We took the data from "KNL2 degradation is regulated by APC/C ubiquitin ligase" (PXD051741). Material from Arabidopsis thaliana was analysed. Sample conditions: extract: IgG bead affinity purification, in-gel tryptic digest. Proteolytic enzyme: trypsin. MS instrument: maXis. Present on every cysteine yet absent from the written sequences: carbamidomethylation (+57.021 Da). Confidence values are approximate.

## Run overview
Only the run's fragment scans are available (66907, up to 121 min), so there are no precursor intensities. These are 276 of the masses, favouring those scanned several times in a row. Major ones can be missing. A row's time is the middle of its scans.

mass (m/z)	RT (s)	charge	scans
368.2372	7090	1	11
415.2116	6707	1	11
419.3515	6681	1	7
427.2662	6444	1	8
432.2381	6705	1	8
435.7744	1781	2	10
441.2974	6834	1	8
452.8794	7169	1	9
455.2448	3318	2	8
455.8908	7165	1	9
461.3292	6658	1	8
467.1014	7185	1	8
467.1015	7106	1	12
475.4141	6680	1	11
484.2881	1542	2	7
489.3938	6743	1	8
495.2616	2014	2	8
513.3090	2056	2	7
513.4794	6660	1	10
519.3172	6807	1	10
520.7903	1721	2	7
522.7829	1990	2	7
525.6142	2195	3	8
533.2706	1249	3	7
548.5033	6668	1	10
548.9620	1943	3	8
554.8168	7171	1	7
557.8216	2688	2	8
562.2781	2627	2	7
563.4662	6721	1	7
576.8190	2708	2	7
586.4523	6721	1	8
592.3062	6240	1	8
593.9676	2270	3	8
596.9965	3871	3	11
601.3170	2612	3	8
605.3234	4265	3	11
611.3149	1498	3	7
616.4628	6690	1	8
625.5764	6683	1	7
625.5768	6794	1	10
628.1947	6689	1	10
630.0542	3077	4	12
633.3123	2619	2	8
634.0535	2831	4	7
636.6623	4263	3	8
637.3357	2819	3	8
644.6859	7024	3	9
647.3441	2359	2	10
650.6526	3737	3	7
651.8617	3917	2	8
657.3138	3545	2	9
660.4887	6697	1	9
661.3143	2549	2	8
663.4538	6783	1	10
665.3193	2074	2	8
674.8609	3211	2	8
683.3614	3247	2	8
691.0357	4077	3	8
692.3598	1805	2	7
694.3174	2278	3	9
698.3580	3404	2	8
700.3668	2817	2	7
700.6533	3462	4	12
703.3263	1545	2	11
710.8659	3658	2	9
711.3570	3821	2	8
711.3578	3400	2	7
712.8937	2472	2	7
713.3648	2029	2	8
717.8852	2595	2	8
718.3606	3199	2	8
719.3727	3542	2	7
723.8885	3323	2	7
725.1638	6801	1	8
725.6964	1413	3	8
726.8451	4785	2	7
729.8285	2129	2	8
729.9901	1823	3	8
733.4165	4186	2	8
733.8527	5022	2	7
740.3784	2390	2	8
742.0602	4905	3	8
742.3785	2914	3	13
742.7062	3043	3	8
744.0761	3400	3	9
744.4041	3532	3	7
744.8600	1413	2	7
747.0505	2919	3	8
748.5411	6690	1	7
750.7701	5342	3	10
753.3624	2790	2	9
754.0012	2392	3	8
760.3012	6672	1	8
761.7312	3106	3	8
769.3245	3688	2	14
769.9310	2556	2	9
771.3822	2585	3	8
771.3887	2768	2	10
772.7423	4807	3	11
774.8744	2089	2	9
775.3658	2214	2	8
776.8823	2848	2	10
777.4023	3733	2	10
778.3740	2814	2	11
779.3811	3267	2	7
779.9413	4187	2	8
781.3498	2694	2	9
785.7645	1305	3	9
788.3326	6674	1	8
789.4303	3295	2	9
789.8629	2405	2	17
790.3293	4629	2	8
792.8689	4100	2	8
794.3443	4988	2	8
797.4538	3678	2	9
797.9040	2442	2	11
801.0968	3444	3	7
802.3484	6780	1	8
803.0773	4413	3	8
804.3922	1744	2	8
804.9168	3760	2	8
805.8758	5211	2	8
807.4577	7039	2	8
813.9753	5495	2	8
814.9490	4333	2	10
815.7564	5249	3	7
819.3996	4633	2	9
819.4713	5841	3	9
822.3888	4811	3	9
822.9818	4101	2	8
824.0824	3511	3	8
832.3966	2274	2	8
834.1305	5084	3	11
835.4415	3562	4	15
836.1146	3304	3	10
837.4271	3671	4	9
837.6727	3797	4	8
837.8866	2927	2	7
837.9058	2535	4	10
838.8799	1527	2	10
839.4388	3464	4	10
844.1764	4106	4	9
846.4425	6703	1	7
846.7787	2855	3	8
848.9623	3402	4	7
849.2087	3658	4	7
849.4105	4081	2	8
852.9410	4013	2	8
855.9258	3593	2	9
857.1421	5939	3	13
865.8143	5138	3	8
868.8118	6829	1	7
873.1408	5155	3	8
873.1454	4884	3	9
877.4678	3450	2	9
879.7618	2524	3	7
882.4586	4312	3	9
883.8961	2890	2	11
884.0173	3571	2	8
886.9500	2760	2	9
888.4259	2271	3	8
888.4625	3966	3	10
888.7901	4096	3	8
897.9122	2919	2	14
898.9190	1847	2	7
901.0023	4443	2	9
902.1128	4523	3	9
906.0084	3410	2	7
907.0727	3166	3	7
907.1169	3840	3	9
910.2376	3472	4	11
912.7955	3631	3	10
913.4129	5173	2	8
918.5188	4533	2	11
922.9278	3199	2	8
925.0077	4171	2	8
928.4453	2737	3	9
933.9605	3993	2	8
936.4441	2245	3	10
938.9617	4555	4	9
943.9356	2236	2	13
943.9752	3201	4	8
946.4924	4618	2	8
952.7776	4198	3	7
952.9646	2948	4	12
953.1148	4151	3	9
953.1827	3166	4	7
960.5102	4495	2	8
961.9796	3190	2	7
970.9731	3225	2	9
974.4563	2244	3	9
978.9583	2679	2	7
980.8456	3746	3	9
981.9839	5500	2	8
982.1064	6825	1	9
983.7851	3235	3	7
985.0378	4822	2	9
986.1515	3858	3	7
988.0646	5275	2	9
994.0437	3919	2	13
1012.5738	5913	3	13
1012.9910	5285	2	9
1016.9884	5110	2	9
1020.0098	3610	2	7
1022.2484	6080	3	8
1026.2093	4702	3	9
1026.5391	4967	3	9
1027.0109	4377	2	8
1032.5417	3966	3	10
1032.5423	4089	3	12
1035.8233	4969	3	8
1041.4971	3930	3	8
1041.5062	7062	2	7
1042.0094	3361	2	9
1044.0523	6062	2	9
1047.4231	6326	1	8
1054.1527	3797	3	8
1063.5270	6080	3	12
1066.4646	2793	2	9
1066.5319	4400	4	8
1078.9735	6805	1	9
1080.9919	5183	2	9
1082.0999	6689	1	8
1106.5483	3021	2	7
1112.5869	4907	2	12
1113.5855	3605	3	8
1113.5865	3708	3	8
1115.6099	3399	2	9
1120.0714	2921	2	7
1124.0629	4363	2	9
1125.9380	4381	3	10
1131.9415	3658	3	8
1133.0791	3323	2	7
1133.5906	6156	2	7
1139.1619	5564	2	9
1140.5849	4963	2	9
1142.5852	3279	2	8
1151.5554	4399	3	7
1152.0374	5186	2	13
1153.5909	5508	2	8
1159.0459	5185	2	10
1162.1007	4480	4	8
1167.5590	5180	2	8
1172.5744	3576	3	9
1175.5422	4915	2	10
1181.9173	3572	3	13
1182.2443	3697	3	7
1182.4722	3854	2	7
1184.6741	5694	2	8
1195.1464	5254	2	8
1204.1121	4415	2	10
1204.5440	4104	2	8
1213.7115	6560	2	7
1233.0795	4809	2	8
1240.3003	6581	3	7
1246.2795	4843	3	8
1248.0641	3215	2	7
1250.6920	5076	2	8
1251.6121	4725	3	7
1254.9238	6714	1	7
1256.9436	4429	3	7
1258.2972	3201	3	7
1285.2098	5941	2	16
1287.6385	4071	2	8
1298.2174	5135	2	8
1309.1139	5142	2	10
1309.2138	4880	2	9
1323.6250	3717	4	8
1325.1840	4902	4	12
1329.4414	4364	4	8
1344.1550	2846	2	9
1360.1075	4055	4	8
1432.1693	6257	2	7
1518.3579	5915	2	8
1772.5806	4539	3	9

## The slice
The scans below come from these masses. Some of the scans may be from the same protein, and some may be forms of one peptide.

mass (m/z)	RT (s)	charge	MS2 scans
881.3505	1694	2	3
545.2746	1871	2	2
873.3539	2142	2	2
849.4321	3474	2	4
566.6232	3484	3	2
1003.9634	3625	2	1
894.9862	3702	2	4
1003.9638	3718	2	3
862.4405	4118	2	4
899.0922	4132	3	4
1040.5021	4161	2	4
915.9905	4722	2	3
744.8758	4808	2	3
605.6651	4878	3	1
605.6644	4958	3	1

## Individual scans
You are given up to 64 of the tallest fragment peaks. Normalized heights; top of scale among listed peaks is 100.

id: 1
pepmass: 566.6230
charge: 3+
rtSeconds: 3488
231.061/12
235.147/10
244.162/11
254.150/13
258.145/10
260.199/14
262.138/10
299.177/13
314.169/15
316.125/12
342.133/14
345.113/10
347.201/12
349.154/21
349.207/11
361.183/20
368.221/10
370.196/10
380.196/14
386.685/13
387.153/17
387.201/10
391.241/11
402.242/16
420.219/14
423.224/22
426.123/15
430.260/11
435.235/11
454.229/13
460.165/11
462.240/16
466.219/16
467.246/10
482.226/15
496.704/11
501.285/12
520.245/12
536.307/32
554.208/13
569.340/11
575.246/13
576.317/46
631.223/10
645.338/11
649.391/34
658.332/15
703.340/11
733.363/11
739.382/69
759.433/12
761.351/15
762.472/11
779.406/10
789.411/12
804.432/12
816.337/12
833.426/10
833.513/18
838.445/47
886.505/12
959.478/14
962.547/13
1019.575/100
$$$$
Ions assigned:
y6++ 370.196
y3+ 391.241
y4-H2O+ 501.285
y5+ 576.317
y6+ 739.382
b8+ 761.351
y7+ 838.445
b10+ 959.478
Likeliest peptide: LGGFVDDGVVYGQLMK, good

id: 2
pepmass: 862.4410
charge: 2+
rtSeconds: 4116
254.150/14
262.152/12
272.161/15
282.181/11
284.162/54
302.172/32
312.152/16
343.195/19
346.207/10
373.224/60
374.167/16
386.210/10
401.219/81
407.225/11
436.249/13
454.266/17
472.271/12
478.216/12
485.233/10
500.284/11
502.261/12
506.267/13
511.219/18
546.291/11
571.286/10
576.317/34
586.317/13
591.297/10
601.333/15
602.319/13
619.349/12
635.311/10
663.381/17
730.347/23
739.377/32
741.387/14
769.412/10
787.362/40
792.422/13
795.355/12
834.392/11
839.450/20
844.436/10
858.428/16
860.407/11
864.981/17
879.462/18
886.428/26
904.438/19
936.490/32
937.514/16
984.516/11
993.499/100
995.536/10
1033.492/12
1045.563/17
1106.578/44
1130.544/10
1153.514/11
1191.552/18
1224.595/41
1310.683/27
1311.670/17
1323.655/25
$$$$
Against scan 1, the neutral mass is about 26.02 Da heavier. Recurring here: that scan's y5+ and y6+. Shifted by that mass: that scan's b8+ to 787.362.
Ions assigned:
b3+ 254.150
y3-H2O+ 373.224
b4+ 401.219
b5+ 500.284
y4-NH3+ 502.261
y10-H2O++ 546.291
y5+ 576.317
b7+ 730.347
y6+ 739.377
b8+ 787.362
b9+ 886.428
y8+ 937.514
b11-H2O+ 1130.544
y11+ 1224.595
y12+ 1323.655
Likeliest peptide: [+26.0157]-LGGFVDDGVVYGQLMK, good

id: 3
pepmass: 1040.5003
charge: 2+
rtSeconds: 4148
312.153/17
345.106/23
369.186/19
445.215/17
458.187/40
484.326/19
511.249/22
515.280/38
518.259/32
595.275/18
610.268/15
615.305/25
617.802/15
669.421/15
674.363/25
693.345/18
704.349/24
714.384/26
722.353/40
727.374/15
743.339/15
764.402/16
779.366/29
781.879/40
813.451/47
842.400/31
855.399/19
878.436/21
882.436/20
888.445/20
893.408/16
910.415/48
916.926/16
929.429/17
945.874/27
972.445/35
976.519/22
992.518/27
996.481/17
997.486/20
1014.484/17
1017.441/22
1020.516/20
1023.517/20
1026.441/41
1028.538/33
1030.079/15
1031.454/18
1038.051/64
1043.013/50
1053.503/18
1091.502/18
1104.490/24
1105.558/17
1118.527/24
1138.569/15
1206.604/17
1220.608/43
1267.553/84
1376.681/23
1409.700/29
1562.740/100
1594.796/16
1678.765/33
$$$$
Ions assigned:
int VDP 312.153
b5+ 518.259
y5+ 610.268
b7+ 714.384
y13++ 781.879
b8+ 813.451
b9+ 976.519
y9+ 1104.490
y10+ 1267.553
y13+ 1562.740
Likeliest peptide: GFVVDPVVYSYLMM[+15.9949]GCVK, good; else GFVVDPVVYSYLM[+15.9949]MGCVK, speculative
Too few site-determining ions to place the modification firmly.

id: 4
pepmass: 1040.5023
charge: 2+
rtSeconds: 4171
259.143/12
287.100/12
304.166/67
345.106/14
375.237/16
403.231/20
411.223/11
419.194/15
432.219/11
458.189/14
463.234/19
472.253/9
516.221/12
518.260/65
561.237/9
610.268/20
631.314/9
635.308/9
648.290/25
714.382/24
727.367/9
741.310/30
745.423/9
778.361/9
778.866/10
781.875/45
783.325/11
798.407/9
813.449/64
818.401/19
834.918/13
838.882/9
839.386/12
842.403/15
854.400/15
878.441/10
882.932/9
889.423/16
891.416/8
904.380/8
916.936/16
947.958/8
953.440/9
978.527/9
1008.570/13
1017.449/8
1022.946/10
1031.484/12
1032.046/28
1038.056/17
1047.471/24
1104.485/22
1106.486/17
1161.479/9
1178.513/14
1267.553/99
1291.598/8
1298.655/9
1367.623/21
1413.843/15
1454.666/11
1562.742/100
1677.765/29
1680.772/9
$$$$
Same precursor as scan 3 and at about the same time. Shared peaks include that scan's b5+, b7+, b8+, y5+, y9+, y10+, y13+ and y13++.
Ions assigned:
b3+ 304.166
a4+ 375.237
b4+ 403.231
int VVDP 411.223
y4+ 463.234
b5+ 518.260
y5+ 610.268
b7+ 714.382
y6+ 741.310
y13++ 781.875
b8+ 813.449
y14++ 839.386
y7+ 854.400
y8+ 1017.449
parent-H2O++ 1031.484
y9+ 1104.485
y10+ 1267.553
y13+ 1562.742
y14+ 1677.765
Likeliest peptide: GFVVDPVVYSYLMM[+15.9949]GCVK, firm

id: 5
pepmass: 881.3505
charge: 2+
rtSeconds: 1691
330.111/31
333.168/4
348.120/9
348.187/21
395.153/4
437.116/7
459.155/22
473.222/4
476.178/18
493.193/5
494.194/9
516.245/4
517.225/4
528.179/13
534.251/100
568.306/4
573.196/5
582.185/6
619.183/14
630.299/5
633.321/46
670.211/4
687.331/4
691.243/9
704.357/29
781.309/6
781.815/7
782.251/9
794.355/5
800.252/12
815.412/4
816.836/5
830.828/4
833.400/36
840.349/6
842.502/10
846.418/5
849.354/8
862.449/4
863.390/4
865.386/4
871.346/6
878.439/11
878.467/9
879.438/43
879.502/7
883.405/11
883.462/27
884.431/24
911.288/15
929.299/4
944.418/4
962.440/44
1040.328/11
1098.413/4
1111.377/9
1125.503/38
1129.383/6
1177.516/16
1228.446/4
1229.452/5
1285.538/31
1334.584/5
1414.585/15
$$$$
Ions assigned:
b3-H2O+ 330.111
b3+ 348.120
y3+ 348.187
int M[+15.9949]EC 437.116
b4-H2O+ 459.155
int YEEA 493.193
y5-H2O+ 516.245
y5-NH3+ 517.225
y5+ 534.251
b5-CH4SO+ 573.196
int ECYE 582.185
b5-H2O+ 619.183
y6+ 633.321
y7-NH3+ 687.331
y7+ 704.357
y13++ 781.309
y13++ iso1 781.815
b6-H2O+ 782.251
b6+ 800.252
y14++ 816.836
y8+ 833.400
parent-CH4SO++ 849.354
b7-H2O+ 911.288
b7+ 929.299
y9+ 962.440
b8-H2O+ 1040.328
b9-H2O+ 1111.377
y10+ 1125.503
b9+ 1129.383
b10+ 1228.446
b10+ iso1 1229.452
y11+ 1285.538
y12+ 1414.585
Likeliest peptide: EAM[+15.9949]ECYEEAVGENSK, firm

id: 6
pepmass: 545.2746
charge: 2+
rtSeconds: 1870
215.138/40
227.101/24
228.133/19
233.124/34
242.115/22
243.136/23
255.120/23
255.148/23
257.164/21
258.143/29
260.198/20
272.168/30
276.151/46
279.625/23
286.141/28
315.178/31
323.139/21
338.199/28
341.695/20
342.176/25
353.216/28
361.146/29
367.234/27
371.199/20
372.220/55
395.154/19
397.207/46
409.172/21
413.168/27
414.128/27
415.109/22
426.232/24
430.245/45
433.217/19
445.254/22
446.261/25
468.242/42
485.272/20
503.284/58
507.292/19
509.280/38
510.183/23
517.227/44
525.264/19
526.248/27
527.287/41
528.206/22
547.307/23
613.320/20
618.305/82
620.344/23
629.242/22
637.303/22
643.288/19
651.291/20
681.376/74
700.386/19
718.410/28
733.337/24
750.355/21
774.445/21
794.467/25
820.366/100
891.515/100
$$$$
Ions assigned:
y2-H2O+ 258.143
y2+ 276.151
y3-NH3+ 372.220
y4-H2O+ 485.272
y4+ 503.284
y5+ 618.305
y6+ 733.337
y7+ 820.366
Likeliest peptide: GLVSN[+0.9840]DNLEK, firm

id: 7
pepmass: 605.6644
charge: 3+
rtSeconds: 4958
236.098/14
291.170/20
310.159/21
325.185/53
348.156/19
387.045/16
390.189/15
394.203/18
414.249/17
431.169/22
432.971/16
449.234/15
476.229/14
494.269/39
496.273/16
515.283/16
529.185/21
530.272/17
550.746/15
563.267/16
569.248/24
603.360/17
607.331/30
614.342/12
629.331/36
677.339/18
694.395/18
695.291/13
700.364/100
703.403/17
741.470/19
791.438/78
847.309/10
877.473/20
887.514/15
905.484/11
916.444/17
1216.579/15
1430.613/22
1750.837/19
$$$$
Ions assigned:
int PLN 325.185
y4+ 494.269
b4+ 515.283
b5+ 629.331
y6+ 694.395
b6+ 700.364
y7+ 791.438
y8+ 905.484
Likeliest peptide: [+26.0157]-LFIDNAPLNPSIATFR, tentative

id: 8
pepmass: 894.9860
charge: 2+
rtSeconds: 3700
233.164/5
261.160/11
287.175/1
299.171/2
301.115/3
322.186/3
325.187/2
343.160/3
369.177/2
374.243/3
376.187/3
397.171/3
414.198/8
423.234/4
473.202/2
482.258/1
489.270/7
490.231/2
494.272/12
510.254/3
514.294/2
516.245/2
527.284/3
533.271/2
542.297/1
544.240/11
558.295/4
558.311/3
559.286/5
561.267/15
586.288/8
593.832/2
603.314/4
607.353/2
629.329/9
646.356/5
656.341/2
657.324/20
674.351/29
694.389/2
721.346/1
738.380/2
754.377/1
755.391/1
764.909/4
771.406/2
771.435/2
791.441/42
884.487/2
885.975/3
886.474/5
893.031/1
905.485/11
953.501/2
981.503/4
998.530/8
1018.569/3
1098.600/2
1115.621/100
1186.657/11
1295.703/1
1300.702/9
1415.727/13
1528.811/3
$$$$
Ions assigned:
a2+ 233.164
b2+ 261.160
int DNA 301.115
y2+ 322.186
int PLN 325.187
int IDN 343.160
b3+ 374.243
int FID 376.187
int IDNA 414.198
y3+ 423.234
b4+ 489.270
int FIDN 490.231
y4+ 494.272
y10++ 558.311
b5-NH3+ 586.288
y11++ 593.832
b5+ 603.314
y5+ 607.353
a6+ 646.356
b6-H2O+ 656.341
b6-NH3+ 657.324
b6+ 674.351
y6+ 694.389
b7-NH3+ 754.377
y14++ 764.909
b7+ 771.406
y7+ 791.441
b8+ 884.487
parent-H2O++ 885.975
parent-NH3++ 886.474
y8+ 905.485
b9-NH3+ 981.503
b9+ 998.530
y9+ 1018.569
y10-NH3+ 1098.600
y10+ 1115.621
y11+ 1186.657
b12+ 1295.703
y12+ 1300.702
y13+ 1415.727
y14+ 1528.811
Likeliest peptide: LFIDNAPLNPSIATFR, firm

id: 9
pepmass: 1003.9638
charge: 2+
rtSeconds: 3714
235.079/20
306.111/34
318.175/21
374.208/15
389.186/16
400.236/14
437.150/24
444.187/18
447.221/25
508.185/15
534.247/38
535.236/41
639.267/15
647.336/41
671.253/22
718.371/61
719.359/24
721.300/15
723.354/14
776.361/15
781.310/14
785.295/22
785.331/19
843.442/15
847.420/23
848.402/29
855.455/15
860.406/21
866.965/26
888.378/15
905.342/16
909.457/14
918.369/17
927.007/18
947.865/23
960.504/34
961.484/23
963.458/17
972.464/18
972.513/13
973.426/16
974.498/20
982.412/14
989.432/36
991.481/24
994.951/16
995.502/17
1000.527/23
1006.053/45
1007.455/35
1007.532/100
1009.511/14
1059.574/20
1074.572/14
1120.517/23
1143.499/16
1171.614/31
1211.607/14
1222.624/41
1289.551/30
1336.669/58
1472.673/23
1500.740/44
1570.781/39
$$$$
Ions assigned:
b2+ 235.079
b3+ 306.111
y3+ 318.175
b4+ 437.150
b5-CH4SO+ 444.187
y4+ 447.221
b5+ 508.185
y5+ 534.247
y6+ 647.336
b6+ 671.253
y7+ 718.371
b7-CH4SO+ 721.300
b7+ 785.295
y8+ 847.420
y9+ 960.504
parent-H2O++ 994.951
y10+ 1059.574
b10-NH3+ 1143.499
y11+ 1222.624
b11+ 1289.551
y12+ 1336.669
y14+ 1570.781
Likeliest peptide: M[+15.9949]SAMAYNYVLEALSENGK, good; else MSAM[+15.9949]AYNYVLEALSENGK, speculative
Too few site-determining ions to place the modification firmly.

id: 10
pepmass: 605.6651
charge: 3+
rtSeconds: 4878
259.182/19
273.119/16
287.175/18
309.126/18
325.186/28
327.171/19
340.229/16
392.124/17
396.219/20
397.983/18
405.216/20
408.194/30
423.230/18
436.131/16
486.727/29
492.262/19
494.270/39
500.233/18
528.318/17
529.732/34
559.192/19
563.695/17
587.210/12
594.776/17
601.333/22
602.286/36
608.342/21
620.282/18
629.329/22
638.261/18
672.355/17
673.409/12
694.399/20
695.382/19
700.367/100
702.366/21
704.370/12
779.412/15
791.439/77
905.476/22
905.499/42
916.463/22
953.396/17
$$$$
Compared with scan 8, this peptide measures about 26.02 Da heavier. The peaks in common include scan 8's y3+, y4+, y6+, y7+ and y8+. Moved by the same mass: scan 8's b2+ to 287.175, b5+ to 629.329, b6+ to 700.367.
Ions assigned:
a2+ 259.182
b2+ 287.175
int PLN 325.186
y7++ 396.219
y3+ 423.230
y4+ 494.270
a5+ 601.333
b5+ 629.329
y6+ 694.399
b6+ 700.367
b7-H2O+ 779.412
y7+ 791.439
y8+ 905.476
Likeliest peptide: [+26.0157]-LFIDNAPLNPSIATFR, good

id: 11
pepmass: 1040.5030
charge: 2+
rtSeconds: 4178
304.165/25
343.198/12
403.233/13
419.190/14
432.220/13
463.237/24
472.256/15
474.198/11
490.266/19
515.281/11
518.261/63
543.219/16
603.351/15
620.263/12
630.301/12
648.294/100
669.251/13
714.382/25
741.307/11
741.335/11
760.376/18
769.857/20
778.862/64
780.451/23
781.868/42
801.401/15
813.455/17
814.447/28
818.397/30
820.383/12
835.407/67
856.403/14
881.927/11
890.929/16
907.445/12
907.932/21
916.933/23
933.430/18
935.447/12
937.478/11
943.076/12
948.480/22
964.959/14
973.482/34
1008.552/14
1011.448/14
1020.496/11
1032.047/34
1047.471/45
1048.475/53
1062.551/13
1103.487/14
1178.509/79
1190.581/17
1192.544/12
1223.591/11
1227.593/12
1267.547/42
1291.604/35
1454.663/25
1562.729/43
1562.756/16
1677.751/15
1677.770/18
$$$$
Same precursor as scan 4 and at about the same time. A modification may sit on another residue here, which would move the fragments between the two sites. The peaks in common include that scan's b7+, b8+, y4+, y6+, y10+, y13+, y13++ and y14+.
Ions assigned:
b3+ 304.165
b4+ 403.233
y4+ 463.237
a5+ 490.266
b5+ 518.261
b7+ 714.382
y6+ 741.307
y13++ 781.868
b8+ 813.455
y10+ 1267.547
y13+ 1562.729
y14+ 1677.770
Likeliest peptide: GFVVDPVVYSYLM[+15.9949]MGCVK, tentative; else GFVVDPVVYSYLMM[+15.9949]GCVK, speculative
Too few site-determining ions to place the modification firmly.

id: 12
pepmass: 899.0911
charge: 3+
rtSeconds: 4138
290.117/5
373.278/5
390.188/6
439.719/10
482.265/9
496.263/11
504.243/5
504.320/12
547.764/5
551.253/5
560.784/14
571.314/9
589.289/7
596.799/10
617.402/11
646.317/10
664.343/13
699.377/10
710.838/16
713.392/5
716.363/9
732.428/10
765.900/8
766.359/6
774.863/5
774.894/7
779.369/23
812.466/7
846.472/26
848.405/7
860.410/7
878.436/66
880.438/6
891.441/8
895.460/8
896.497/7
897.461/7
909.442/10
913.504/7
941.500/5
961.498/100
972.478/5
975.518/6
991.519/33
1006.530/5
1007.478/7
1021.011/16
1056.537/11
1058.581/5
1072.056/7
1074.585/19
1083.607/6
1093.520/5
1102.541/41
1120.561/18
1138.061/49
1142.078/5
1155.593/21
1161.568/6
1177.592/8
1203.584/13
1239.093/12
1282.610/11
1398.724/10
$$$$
Ions assigned:
b3+ 290.117
y18++ 1021.011
y19++ 1102.541
y20++ 1138.061
y21++ 1203.584
y22++ 1239.093
y23++ 1282.610
Likeliest peptide: MSAMAYNYVLEALSEN[+0.9840]GKFDEALK, tentative; else MSAMAYN[+0.9840]YVLEALSENGKFDEALK, speculative
Too few site-determining ions to place the modification firmly.

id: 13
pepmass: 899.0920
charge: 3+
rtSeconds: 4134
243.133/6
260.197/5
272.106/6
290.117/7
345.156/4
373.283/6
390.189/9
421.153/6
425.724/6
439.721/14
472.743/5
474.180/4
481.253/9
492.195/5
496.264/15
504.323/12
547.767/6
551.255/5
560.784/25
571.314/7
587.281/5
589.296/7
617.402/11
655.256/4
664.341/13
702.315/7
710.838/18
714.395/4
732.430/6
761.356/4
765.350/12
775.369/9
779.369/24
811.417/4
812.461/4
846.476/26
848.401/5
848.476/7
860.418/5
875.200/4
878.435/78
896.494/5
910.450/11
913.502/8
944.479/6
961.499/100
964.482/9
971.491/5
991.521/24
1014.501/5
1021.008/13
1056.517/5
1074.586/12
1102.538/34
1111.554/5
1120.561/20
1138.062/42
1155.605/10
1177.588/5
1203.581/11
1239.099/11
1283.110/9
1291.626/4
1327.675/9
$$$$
Ions assigned:
y2+ 260.197
b3-H2O+ 272.106
b3+ 290.117
b4+ 421.153
b5-H2O+ 474.180
b5+ 492.195
b6+ 655.256
y18++ 1021.008
y19++ 1102.538
y20++ 1138.062
y21++ 1203.581
y22++ 1239.099
Likeliest peptide: MSAMAYNYVLEALSEN[+0.9840]GKFDEALK, tentative; else MSAMAYN[+0.9840]YVLEALSENGKFDEALK, speculative
Too few site-determining ions to place the modification firmly.

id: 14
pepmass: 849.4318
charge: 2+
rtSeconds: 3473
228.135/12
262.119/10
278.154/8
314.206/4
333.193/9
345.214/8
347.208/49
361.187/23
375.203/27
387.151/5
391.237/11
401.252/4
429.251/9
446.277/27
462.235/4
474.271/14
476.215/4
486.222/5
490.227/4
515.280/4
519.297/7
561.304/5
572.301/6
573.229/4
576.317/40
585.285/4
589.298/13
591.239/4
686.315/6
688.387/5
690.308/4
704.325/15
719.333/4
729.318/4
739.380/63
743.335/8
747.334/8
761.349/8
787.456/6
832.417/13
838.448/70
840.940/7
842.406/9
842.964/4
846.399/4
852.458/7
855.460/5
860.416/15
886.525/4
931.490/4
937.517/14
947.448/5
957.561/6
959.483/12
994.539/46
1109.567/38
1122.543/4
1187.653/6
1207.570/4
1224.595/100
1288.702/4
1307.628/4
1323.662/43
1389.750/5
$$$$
Same neutral mass as scan 1, at another charge and at about the same time. Shared peaks include that scan's b8+, b10+, y3+, y5+, y6+ and y7+.
Ions assigned:
b3+ 228.135
int GGF 262.119
y2+ 278.154
a4+ 347.208
int GGFV 361.187
b4+ 375.203
int VDDG 387.151
y3+ 391.237
a5+ 446.277
int YGQL 462.235
b5+ 474.271
y4+ 519.297
a6+ 561.304
y5+ 576.317
b6+ 589.298
b7-H2O+ 686.315
b7+ 704.325
y6+ 739.380
b8-H2O+ 743.335
b8+ 761.349
a9+ 832.417
y7+ 838.448
b9-H2O+ 842.406
b9+ 860.416
a10+ 931.490
y8+ 937.517
b10+ 959.483
y9+ 994.539
y10+ 1109.567
b11+ 1122.543
y11-NH3+ 1207.570
y11+ 1224.595
b13+ 1307.628
y12+ 1323.662
Likeliest peptide: LGGFVDDGVVYGQLMK, firm

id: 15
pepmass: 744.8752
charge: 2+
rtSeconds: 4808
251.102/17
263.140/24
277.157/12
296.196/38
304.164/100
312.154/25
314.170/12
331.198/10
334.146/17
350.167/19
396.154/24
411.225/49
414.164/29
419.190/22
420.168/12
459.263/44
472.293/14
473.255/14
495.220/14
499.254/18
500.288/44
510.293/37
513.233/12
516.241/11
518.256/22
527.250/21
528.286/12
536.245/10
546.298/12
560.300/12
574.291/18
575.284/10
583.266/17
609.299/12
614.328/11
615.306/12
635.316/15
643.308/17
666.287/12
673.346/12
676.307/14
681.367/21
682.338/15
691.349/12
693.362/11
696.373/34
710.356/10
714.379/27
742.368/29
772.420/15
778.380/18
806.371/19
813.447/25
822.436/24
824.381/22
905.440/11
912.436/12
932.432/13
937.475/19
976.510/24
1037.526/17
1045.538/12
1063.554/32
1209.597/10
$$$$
Against scan 3, the neutral mass is about 591.25 Da lighter. The peaks in common include scan 3's b5+, b7+, b8+ and b9+. Shifted by that mass: that scan's y9+ to 513.233 (y4+ here), y10+ to 676.307 (y5+ here).
Ions assigned:
y2+ 263.140
int PVV 296.196
b3+ 304.164
int VDP 312.154
int VVD 314.170
int VYS 350.167
int YSY-H2O 396.154
int YSY 414.164
y4-H2O+ 495.220
y4+ 513.233
b5+ 518.256
int YSYL 527.250
b6+ 615.306
y5+ 676.307
b7-H2O+ 696.373
b7+ 714.379
b8+ 813.447
b9+ 976.510
b10-H2O+ 1045.538
b10+ 1063.554
Likeliest peptide: GFVVDPVVYSYLM, firm

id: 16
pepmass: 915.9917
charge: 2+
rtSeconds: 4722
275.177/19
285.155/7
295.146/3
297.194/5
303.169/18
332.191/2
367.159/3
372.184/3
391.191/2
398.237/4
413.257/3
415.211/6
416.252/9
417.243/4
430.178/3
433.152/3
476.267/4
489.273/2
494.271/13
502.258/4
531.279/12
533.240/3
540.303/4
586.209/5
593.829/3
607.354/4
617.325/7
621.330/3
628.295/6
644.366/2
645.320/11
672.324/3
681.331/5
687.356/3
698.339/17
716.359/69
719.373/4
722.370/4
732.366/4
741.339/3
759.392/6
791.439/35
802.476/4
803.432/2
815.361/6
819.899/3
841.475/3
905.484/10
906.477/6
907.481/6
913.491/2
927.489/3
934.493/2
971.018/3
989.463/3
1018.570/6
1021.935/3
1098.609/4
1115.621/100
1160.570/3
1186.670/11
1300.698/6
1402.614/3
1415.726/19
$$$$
Relative to scan 8, the neutral mass is about 42.01 Da heavier. Recurring here: that scan's y7+, y8+, y9+, y10+, y11+, y11++, y12+ and y13+. Shifted by that mass: scan 8's b2+ to 303.169, b3+ to 416.252, b4+ to 531.279, b5+ to 645.320, b6+ to 716.359.
Ions assigned:
a2+ 275.177
b2-H2O+ 285.155
b2+ 303.169
b3-H2O+ 398.237
b3+ 416.252
y4-H2O+ 476.267
y4+ 494.271
b4+ 531.279
y11++ 593.829
y5+ 607.354
a5+ 617.325
b5-NH3+ 628.295
b5+ 645.320
b6-H2O+ 698.339
b6+ 716.359
y7+ 791.439
y8+ 905.484
parent-NH3++ 907.481
y9+ 1018.570
y10+ 1115.621
y11+ 1186.670
y12+ 1300.698
y13+ 1415.726
Likeliest peptide: [+42.0106]-LFIDNAPLNPSIATFR, good

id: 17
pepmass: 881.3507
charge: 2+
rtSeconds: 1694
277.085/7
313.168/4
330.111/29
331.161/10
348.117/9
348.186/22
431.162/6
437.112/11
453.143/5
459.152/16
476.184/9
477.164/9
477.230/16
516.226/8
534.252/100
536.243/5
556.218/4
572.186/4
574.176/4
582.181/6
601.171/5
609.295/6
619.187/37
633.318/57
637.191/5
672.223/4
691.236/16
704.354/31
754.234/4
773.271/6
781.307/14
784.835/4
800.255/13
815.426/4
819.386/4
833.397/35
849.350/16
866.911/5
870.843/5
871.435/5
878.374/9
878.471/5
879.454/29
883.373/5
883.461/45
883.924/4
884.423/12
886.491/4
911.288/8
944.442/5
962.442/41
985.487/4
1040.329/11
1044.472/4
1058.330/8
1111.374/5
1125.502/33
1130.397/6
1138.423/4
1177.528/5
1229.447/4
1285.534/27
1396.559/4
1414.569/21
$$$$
The same precursor as scan 5 and at about the same time. The peaks in common include scan 5's y6+, y7+, y8+, y9+, y10+, y11+, y12+ and y13++.
Ions assigned:
int M[+15.9949]E 277.085
b3-H2O+ 330.111
y3-NH3+ 331.161
b3+ 348.117
y3+ 348.186
int M[+15.9949]EC 437.112
int ECY 453.143
b4-H2O+ 459.152
b4+ 477.164
y4+ 477.230
y5+ 534.252
int ECYE 582.181
b5-H2O+ 619.187
y6+ 633.318
b5+ 637.191
y7+ 704.354
y13++ 781.307
b6+ 800.255
y8+ 833.397
parent-CH4SO++ 849.350
b7-H2O+ 911.288
y9+ 962.442
b8-H2O+ 1040.329
b8+ 1058.330
b9-H2O+ 1111.374
y10+ 1125.502
y11+ 1285.534
y12-H2O+ 1396.559
y12+ 1414.569
Likeliest peptide: EAM[+15.9949]ECYEEAVGENSK, firm

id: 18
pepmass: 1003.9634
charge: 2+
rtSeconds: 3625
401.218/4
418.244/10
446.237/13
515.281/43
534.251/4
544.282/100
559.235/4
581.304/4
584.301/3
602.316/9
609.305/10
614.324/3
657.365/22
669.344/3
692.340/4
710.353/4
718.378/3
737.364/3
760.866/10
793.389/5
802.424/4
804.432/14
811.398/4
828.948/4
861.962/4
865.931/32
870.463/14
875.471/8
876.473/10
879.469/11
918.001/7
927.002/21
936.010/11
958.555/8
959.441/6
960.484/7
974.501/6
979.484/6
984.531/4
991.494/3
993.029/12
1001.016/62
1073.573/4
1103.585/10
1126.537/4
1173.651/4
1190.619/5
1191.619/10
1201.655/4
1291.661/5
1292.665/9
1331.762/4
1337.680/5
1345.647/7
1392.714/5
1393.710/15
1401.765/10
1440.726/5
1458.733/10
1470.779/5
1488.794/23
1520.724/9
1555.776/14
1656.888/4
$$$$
Ions assigned:
y5+ 534.251
y7+ 718.378
y9+ 960.484
Likeliest peptide: MSAM[+15.9949]AYNYVLEALSENGK, speculative; else M[+15.9949]SAMAYNYVLEALSENGK, speculative
Too few site-determining ions to place the modification firmly.

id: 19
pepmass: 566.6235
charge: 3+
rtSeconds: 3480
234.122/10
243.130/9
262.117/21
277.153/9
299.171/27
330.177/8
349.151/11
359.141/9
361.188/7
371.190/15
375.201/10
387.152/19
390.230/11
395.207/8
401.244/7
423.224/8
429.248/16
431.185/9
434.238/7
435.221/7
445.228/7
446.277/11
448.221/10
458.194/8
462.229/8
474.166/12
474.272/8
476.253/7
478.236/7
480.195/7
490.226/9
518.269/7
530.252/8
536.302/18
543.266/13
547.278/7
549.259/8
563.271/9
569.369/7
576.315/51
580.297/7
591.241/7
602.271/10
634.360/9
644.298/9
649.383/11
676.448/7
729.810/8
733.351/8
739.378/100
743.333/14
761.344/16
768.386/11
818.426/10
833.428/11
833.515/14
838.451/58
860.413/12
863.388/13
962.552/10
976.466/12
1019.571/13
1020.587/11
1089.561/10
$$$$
The same neutral mass as scan 14, in a different charge state and at about the same time. Shared peaks include that scan's b4+, b5+, b8+, b9+, y5+, y6+ and y7+.
Ions assigned:
int GGF 262.117
int GQL 299.171
int YGQ 349.151
int GGFV 361.188
int DGVV 371.190
b4+ 375.201
int VDDG 387.152
a5+ 446.277
int VYGQ 448.221
b5+ 474.272
y5+ 576.315
a8+ 733.351
y6+ 739.378
b8-H2O+ 743.333
b8+ 761.344
y7+ 838.451
b9+ 860.413
Likeliest peptide: LGGFVDDGVVYGQLMK, good

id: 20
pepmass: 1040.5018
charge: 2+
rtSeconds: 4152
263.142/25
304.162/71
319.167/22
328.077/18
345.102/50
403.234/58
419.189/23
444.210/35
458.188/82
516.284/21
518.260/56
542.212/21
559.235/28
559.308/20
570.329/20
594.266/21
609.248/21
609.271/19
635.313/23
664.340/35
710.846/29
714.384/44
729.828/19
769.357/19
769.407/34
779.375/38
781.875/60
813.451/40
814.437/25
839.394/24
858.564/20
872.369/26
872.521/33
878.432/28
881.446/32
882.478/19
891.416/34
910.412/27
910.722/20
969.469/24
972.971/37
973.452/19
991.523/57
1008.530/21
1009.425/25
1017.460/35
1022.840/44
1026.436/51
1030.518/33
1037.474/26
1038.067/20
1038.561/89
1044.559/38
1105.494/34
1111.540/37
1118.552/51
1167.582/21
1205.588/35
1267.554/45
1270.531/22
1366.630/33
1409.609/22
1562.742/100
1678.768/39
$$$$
Same precursor as scan 4 and at about the same time. A modification may sit on another residue here, which would move the fragments between the two sites. Recurring here: scan 4's b5+, b7+, b8+, y8+, y10+, y13+, y13++ and y14++.
Ions assigned:
b3+ 304.162
b4+ 403.234
b5+ 518.260
y5+ 594.266
b7+ 714.384
y13++ 781.875
b8+ 813.451
y14++ 839.394
y8+ 1017.460
y10+ 1267.554
y11+ 1366.630
y13+ 1562.742
Likeliest peptide: GFVVDPVVYSYLM[+15.9949]MGCVK, good; else GFVVDPVVYSYLMM[+15.9949]GCVK, speculative
Too few site-determining ions to place the modification firmly.

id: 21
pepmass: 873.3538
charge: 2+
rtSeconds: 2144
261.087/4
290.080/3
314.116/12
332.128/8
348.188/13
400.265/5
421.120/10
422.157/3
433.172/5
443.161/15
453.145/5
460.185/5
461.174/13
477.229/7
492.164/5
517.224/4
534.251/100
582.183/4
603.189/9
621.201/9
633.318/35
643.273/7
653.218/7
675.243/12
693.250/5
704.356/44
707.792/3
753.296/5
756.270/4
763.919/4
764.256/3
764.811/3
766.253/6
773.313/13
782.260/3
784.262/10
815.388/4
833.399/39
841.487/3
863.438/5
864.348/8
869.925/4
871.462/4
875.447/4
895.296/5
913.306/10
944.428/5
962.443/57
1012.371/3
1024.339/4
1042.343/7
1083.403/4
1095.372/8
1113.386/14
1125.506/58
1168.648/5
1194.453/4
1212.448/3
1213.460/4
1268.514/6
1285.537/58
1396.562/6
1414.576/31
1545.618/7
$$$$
Relative to scan 5, this peptide measures about 15.99 Da lighter. The peaks in common include that scan's y5+, y6+, y7+, y8+, y9+, y10+, y11+ and y12+. Shifted by that mass: that scan's b3+ to 332.128, b6+ to 784.262, b7+ to 913.306, b9+ to 1113.386, b10+ to 1212.448.
Ions assigned:
int EC 290.080
b3-H2O+ 314.116
b3+ 332.128
y3+ 348.188
int MEC 421.120
int YEE 422.157
a4+ 433.172
b4-H2O+ 443.161
int ECY 453.145
b4+ 461.174
y4+ 477.229
y5-NH3+ 517.224
y5+ 534.251
int ECYE 582.183
b5-H2O+ 603.189
b5+ 621.201
y6+ 633.318
y11++ 643.273
y7+ 704.356
y12++ 707.792
a6+ 756.270
b6-H2O+ 766.253
y13++ 773.313
b6+ 784.262
y8-H2O+ 815.388
y8+ 833.399
parent-H2O++ 864.348
b7-H2O+ 895.296
b7+ 913.306
y9-H2O+ 944.428
y9+ 962.443
b8-H2O+ 1024.339
b8+ 1042.343
b9-H2O+ 1095.372
b9+ 1113.386
y10+ 1125.506
b10-H2O+ 1194.453
b10+ 1212.448
b10+ iso1 1213.460
y11-NH3+ 1268.514
y11+ 1285.537
y12-H2O+ 1396.562
y12+ 1414.576
y13+ 1545.618
Likeliest peptide: EAMECYEEAVGENSK, firm

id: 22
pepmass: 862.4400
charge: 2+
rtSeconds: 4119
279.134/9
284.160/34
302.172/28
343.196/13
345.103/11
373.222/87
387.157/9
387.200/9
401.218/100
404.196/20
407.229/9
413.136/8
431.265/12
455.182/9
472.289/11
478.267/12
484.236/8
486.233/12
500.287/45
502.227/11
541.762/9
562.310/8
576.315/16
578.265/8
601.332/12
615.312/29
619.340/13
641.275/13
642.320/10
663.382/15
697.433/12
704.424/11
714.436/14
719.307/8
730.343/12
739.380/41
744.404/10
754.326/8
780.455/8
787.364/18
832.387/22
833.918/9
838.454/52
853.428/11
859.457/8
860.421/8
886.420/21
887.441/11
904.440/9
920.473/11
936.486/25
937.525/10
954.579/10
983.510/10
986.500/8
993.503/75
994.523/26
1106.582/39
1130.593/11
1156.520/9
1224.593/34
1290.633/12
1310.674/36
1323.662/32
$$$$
Same precursor as scan 2 and at about the same time. The peaks in common include that scan's b7+, b8+, b9+, y5+, y6+, y8+, y11+ and y12+.
Ions assigned:
a4+ 373.222
b4+ 401.218
a5+ 472.289
b5+ 500.287
y5+ 576.315
b6+ 615.312
b7+ 730.343
y6+ 739.380
b8+ 787.364
y7+ 838.454
parent-H2O++ 853.428
b9+ 886.420
y8+ 937.525
y9+ 994.523
y11+ 1224.593
y12+ 1323.662
Likeliest peptide: [+26.0157]-LGGFVDDGVVYGQLMK, good

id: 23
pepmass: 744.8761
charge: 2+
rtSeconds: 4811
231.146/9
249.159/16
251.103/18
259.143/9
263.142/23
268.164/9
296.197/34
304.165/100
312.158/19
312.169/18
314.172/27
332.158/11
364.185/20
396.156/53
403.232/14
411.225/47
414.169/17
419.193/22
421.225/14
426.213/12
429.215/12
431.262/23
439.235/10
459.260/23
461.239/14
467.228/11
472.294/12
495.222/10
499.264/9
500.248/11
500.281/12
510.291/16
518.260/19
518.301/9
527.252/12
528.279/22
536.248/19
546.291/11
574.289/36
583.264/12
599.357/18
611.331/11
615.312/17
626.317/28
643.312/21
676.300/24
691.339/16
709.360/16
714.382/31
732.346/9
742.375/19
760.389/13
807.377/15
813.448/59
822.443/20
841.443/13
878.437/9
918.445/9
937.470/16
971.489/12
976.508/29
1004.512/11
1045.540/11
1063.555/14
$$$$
Same precursor as scan 15 and at about the same time. Recurring here: that scan's b3+, b5+, b6+, b7+, b8+, b9+, y2+ and y5+.
Ions assigned:
y2+ 263.142
int PVV 296.197
b3+ 304.165
int VVD 314.172
int SYL 364.185
b4+ 403.232
int VVDP 411.225
int PVVY 459.260
int FVVD 461.239
y4-H2O+ 495.222
b5-H2O+ 500.248
b5+ 518.260
int YSYL 527.252
int PVVYS 546.291
b6+ 615.312
y5+ 676.300
b7+ 714.382
b8+ 813.448
y8+ 971.489
b9+ 976.508
b10-H2O+ 1045.540
Likeliest peptide: GFVVDPVVYSYLM, firm

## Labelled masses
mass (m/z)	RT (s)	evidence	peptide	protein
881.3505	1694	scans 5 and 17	EAM[+15.9949]ECYEEAVGENSK	EMB1796
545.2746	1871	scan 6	GLVSN[+0.9840]DNLEK	EMB1796
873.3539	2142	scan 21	EAMECYEEAVGENSK	EMB1796
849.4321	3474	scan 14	LGGFVDDGVVYGQLMK	EMB1796
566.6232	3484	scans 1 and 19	LGGFVDDGVVYGQLMK	EMB1796
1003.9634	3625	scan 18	MSAM[+15.9949]AYNYVLEALSENGK (only a guess)	EMB1796, if the peptide is right
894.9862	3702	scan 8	LFIDNAPLNPSIATFR	EMB1796
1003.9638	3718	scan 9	M[+15.9949]SAMAYNYVLEALSENGK (site uncertain)	EMB1796
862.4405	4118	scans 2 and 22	[+26.0157]-LGGFVDDGVVYGQLMK	EMB1796
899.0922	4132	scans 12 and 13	MSAMAYNYVLEALSEN[+0.9840]GKFDEALK (uncertain)	EMB1796, if the peptide is right
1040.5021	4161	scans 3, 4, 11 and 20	GFVVDPVVYSYLMM[+15.9949]GCVK	EMB1796
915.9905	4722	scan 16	[+42.0106]-LFIDNAPLNPSIATFR	EMB1796
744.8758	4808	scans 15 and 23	GFVVDPVVYSYLM	EMB1796
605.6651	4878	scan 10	[+26.0157]-LFIDNAPLNPSIATFR	EMB1796
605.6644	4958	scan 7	[+26.0157]-LFIDNAPLNPSIATFR (only a guess)	EMB1796, if the peptide is right

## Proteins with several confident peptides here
- Scans 1, 2, 3, 4, 5, 6, 8, 9, 10, 11, 14, 15, 16, 17, 19, 20, 21, 22 and 23: 7 peptides of Pentatricopeptide repeat-containing protein At3g49240, mitochondrial (EMB1796, Q9M3A8). These scans cover residues 190-205, 210-219, 231-248, 266-281, 291-305 and 308-325 of its 629 residues. Scans 7, 12, 13 and 18 may belong here too.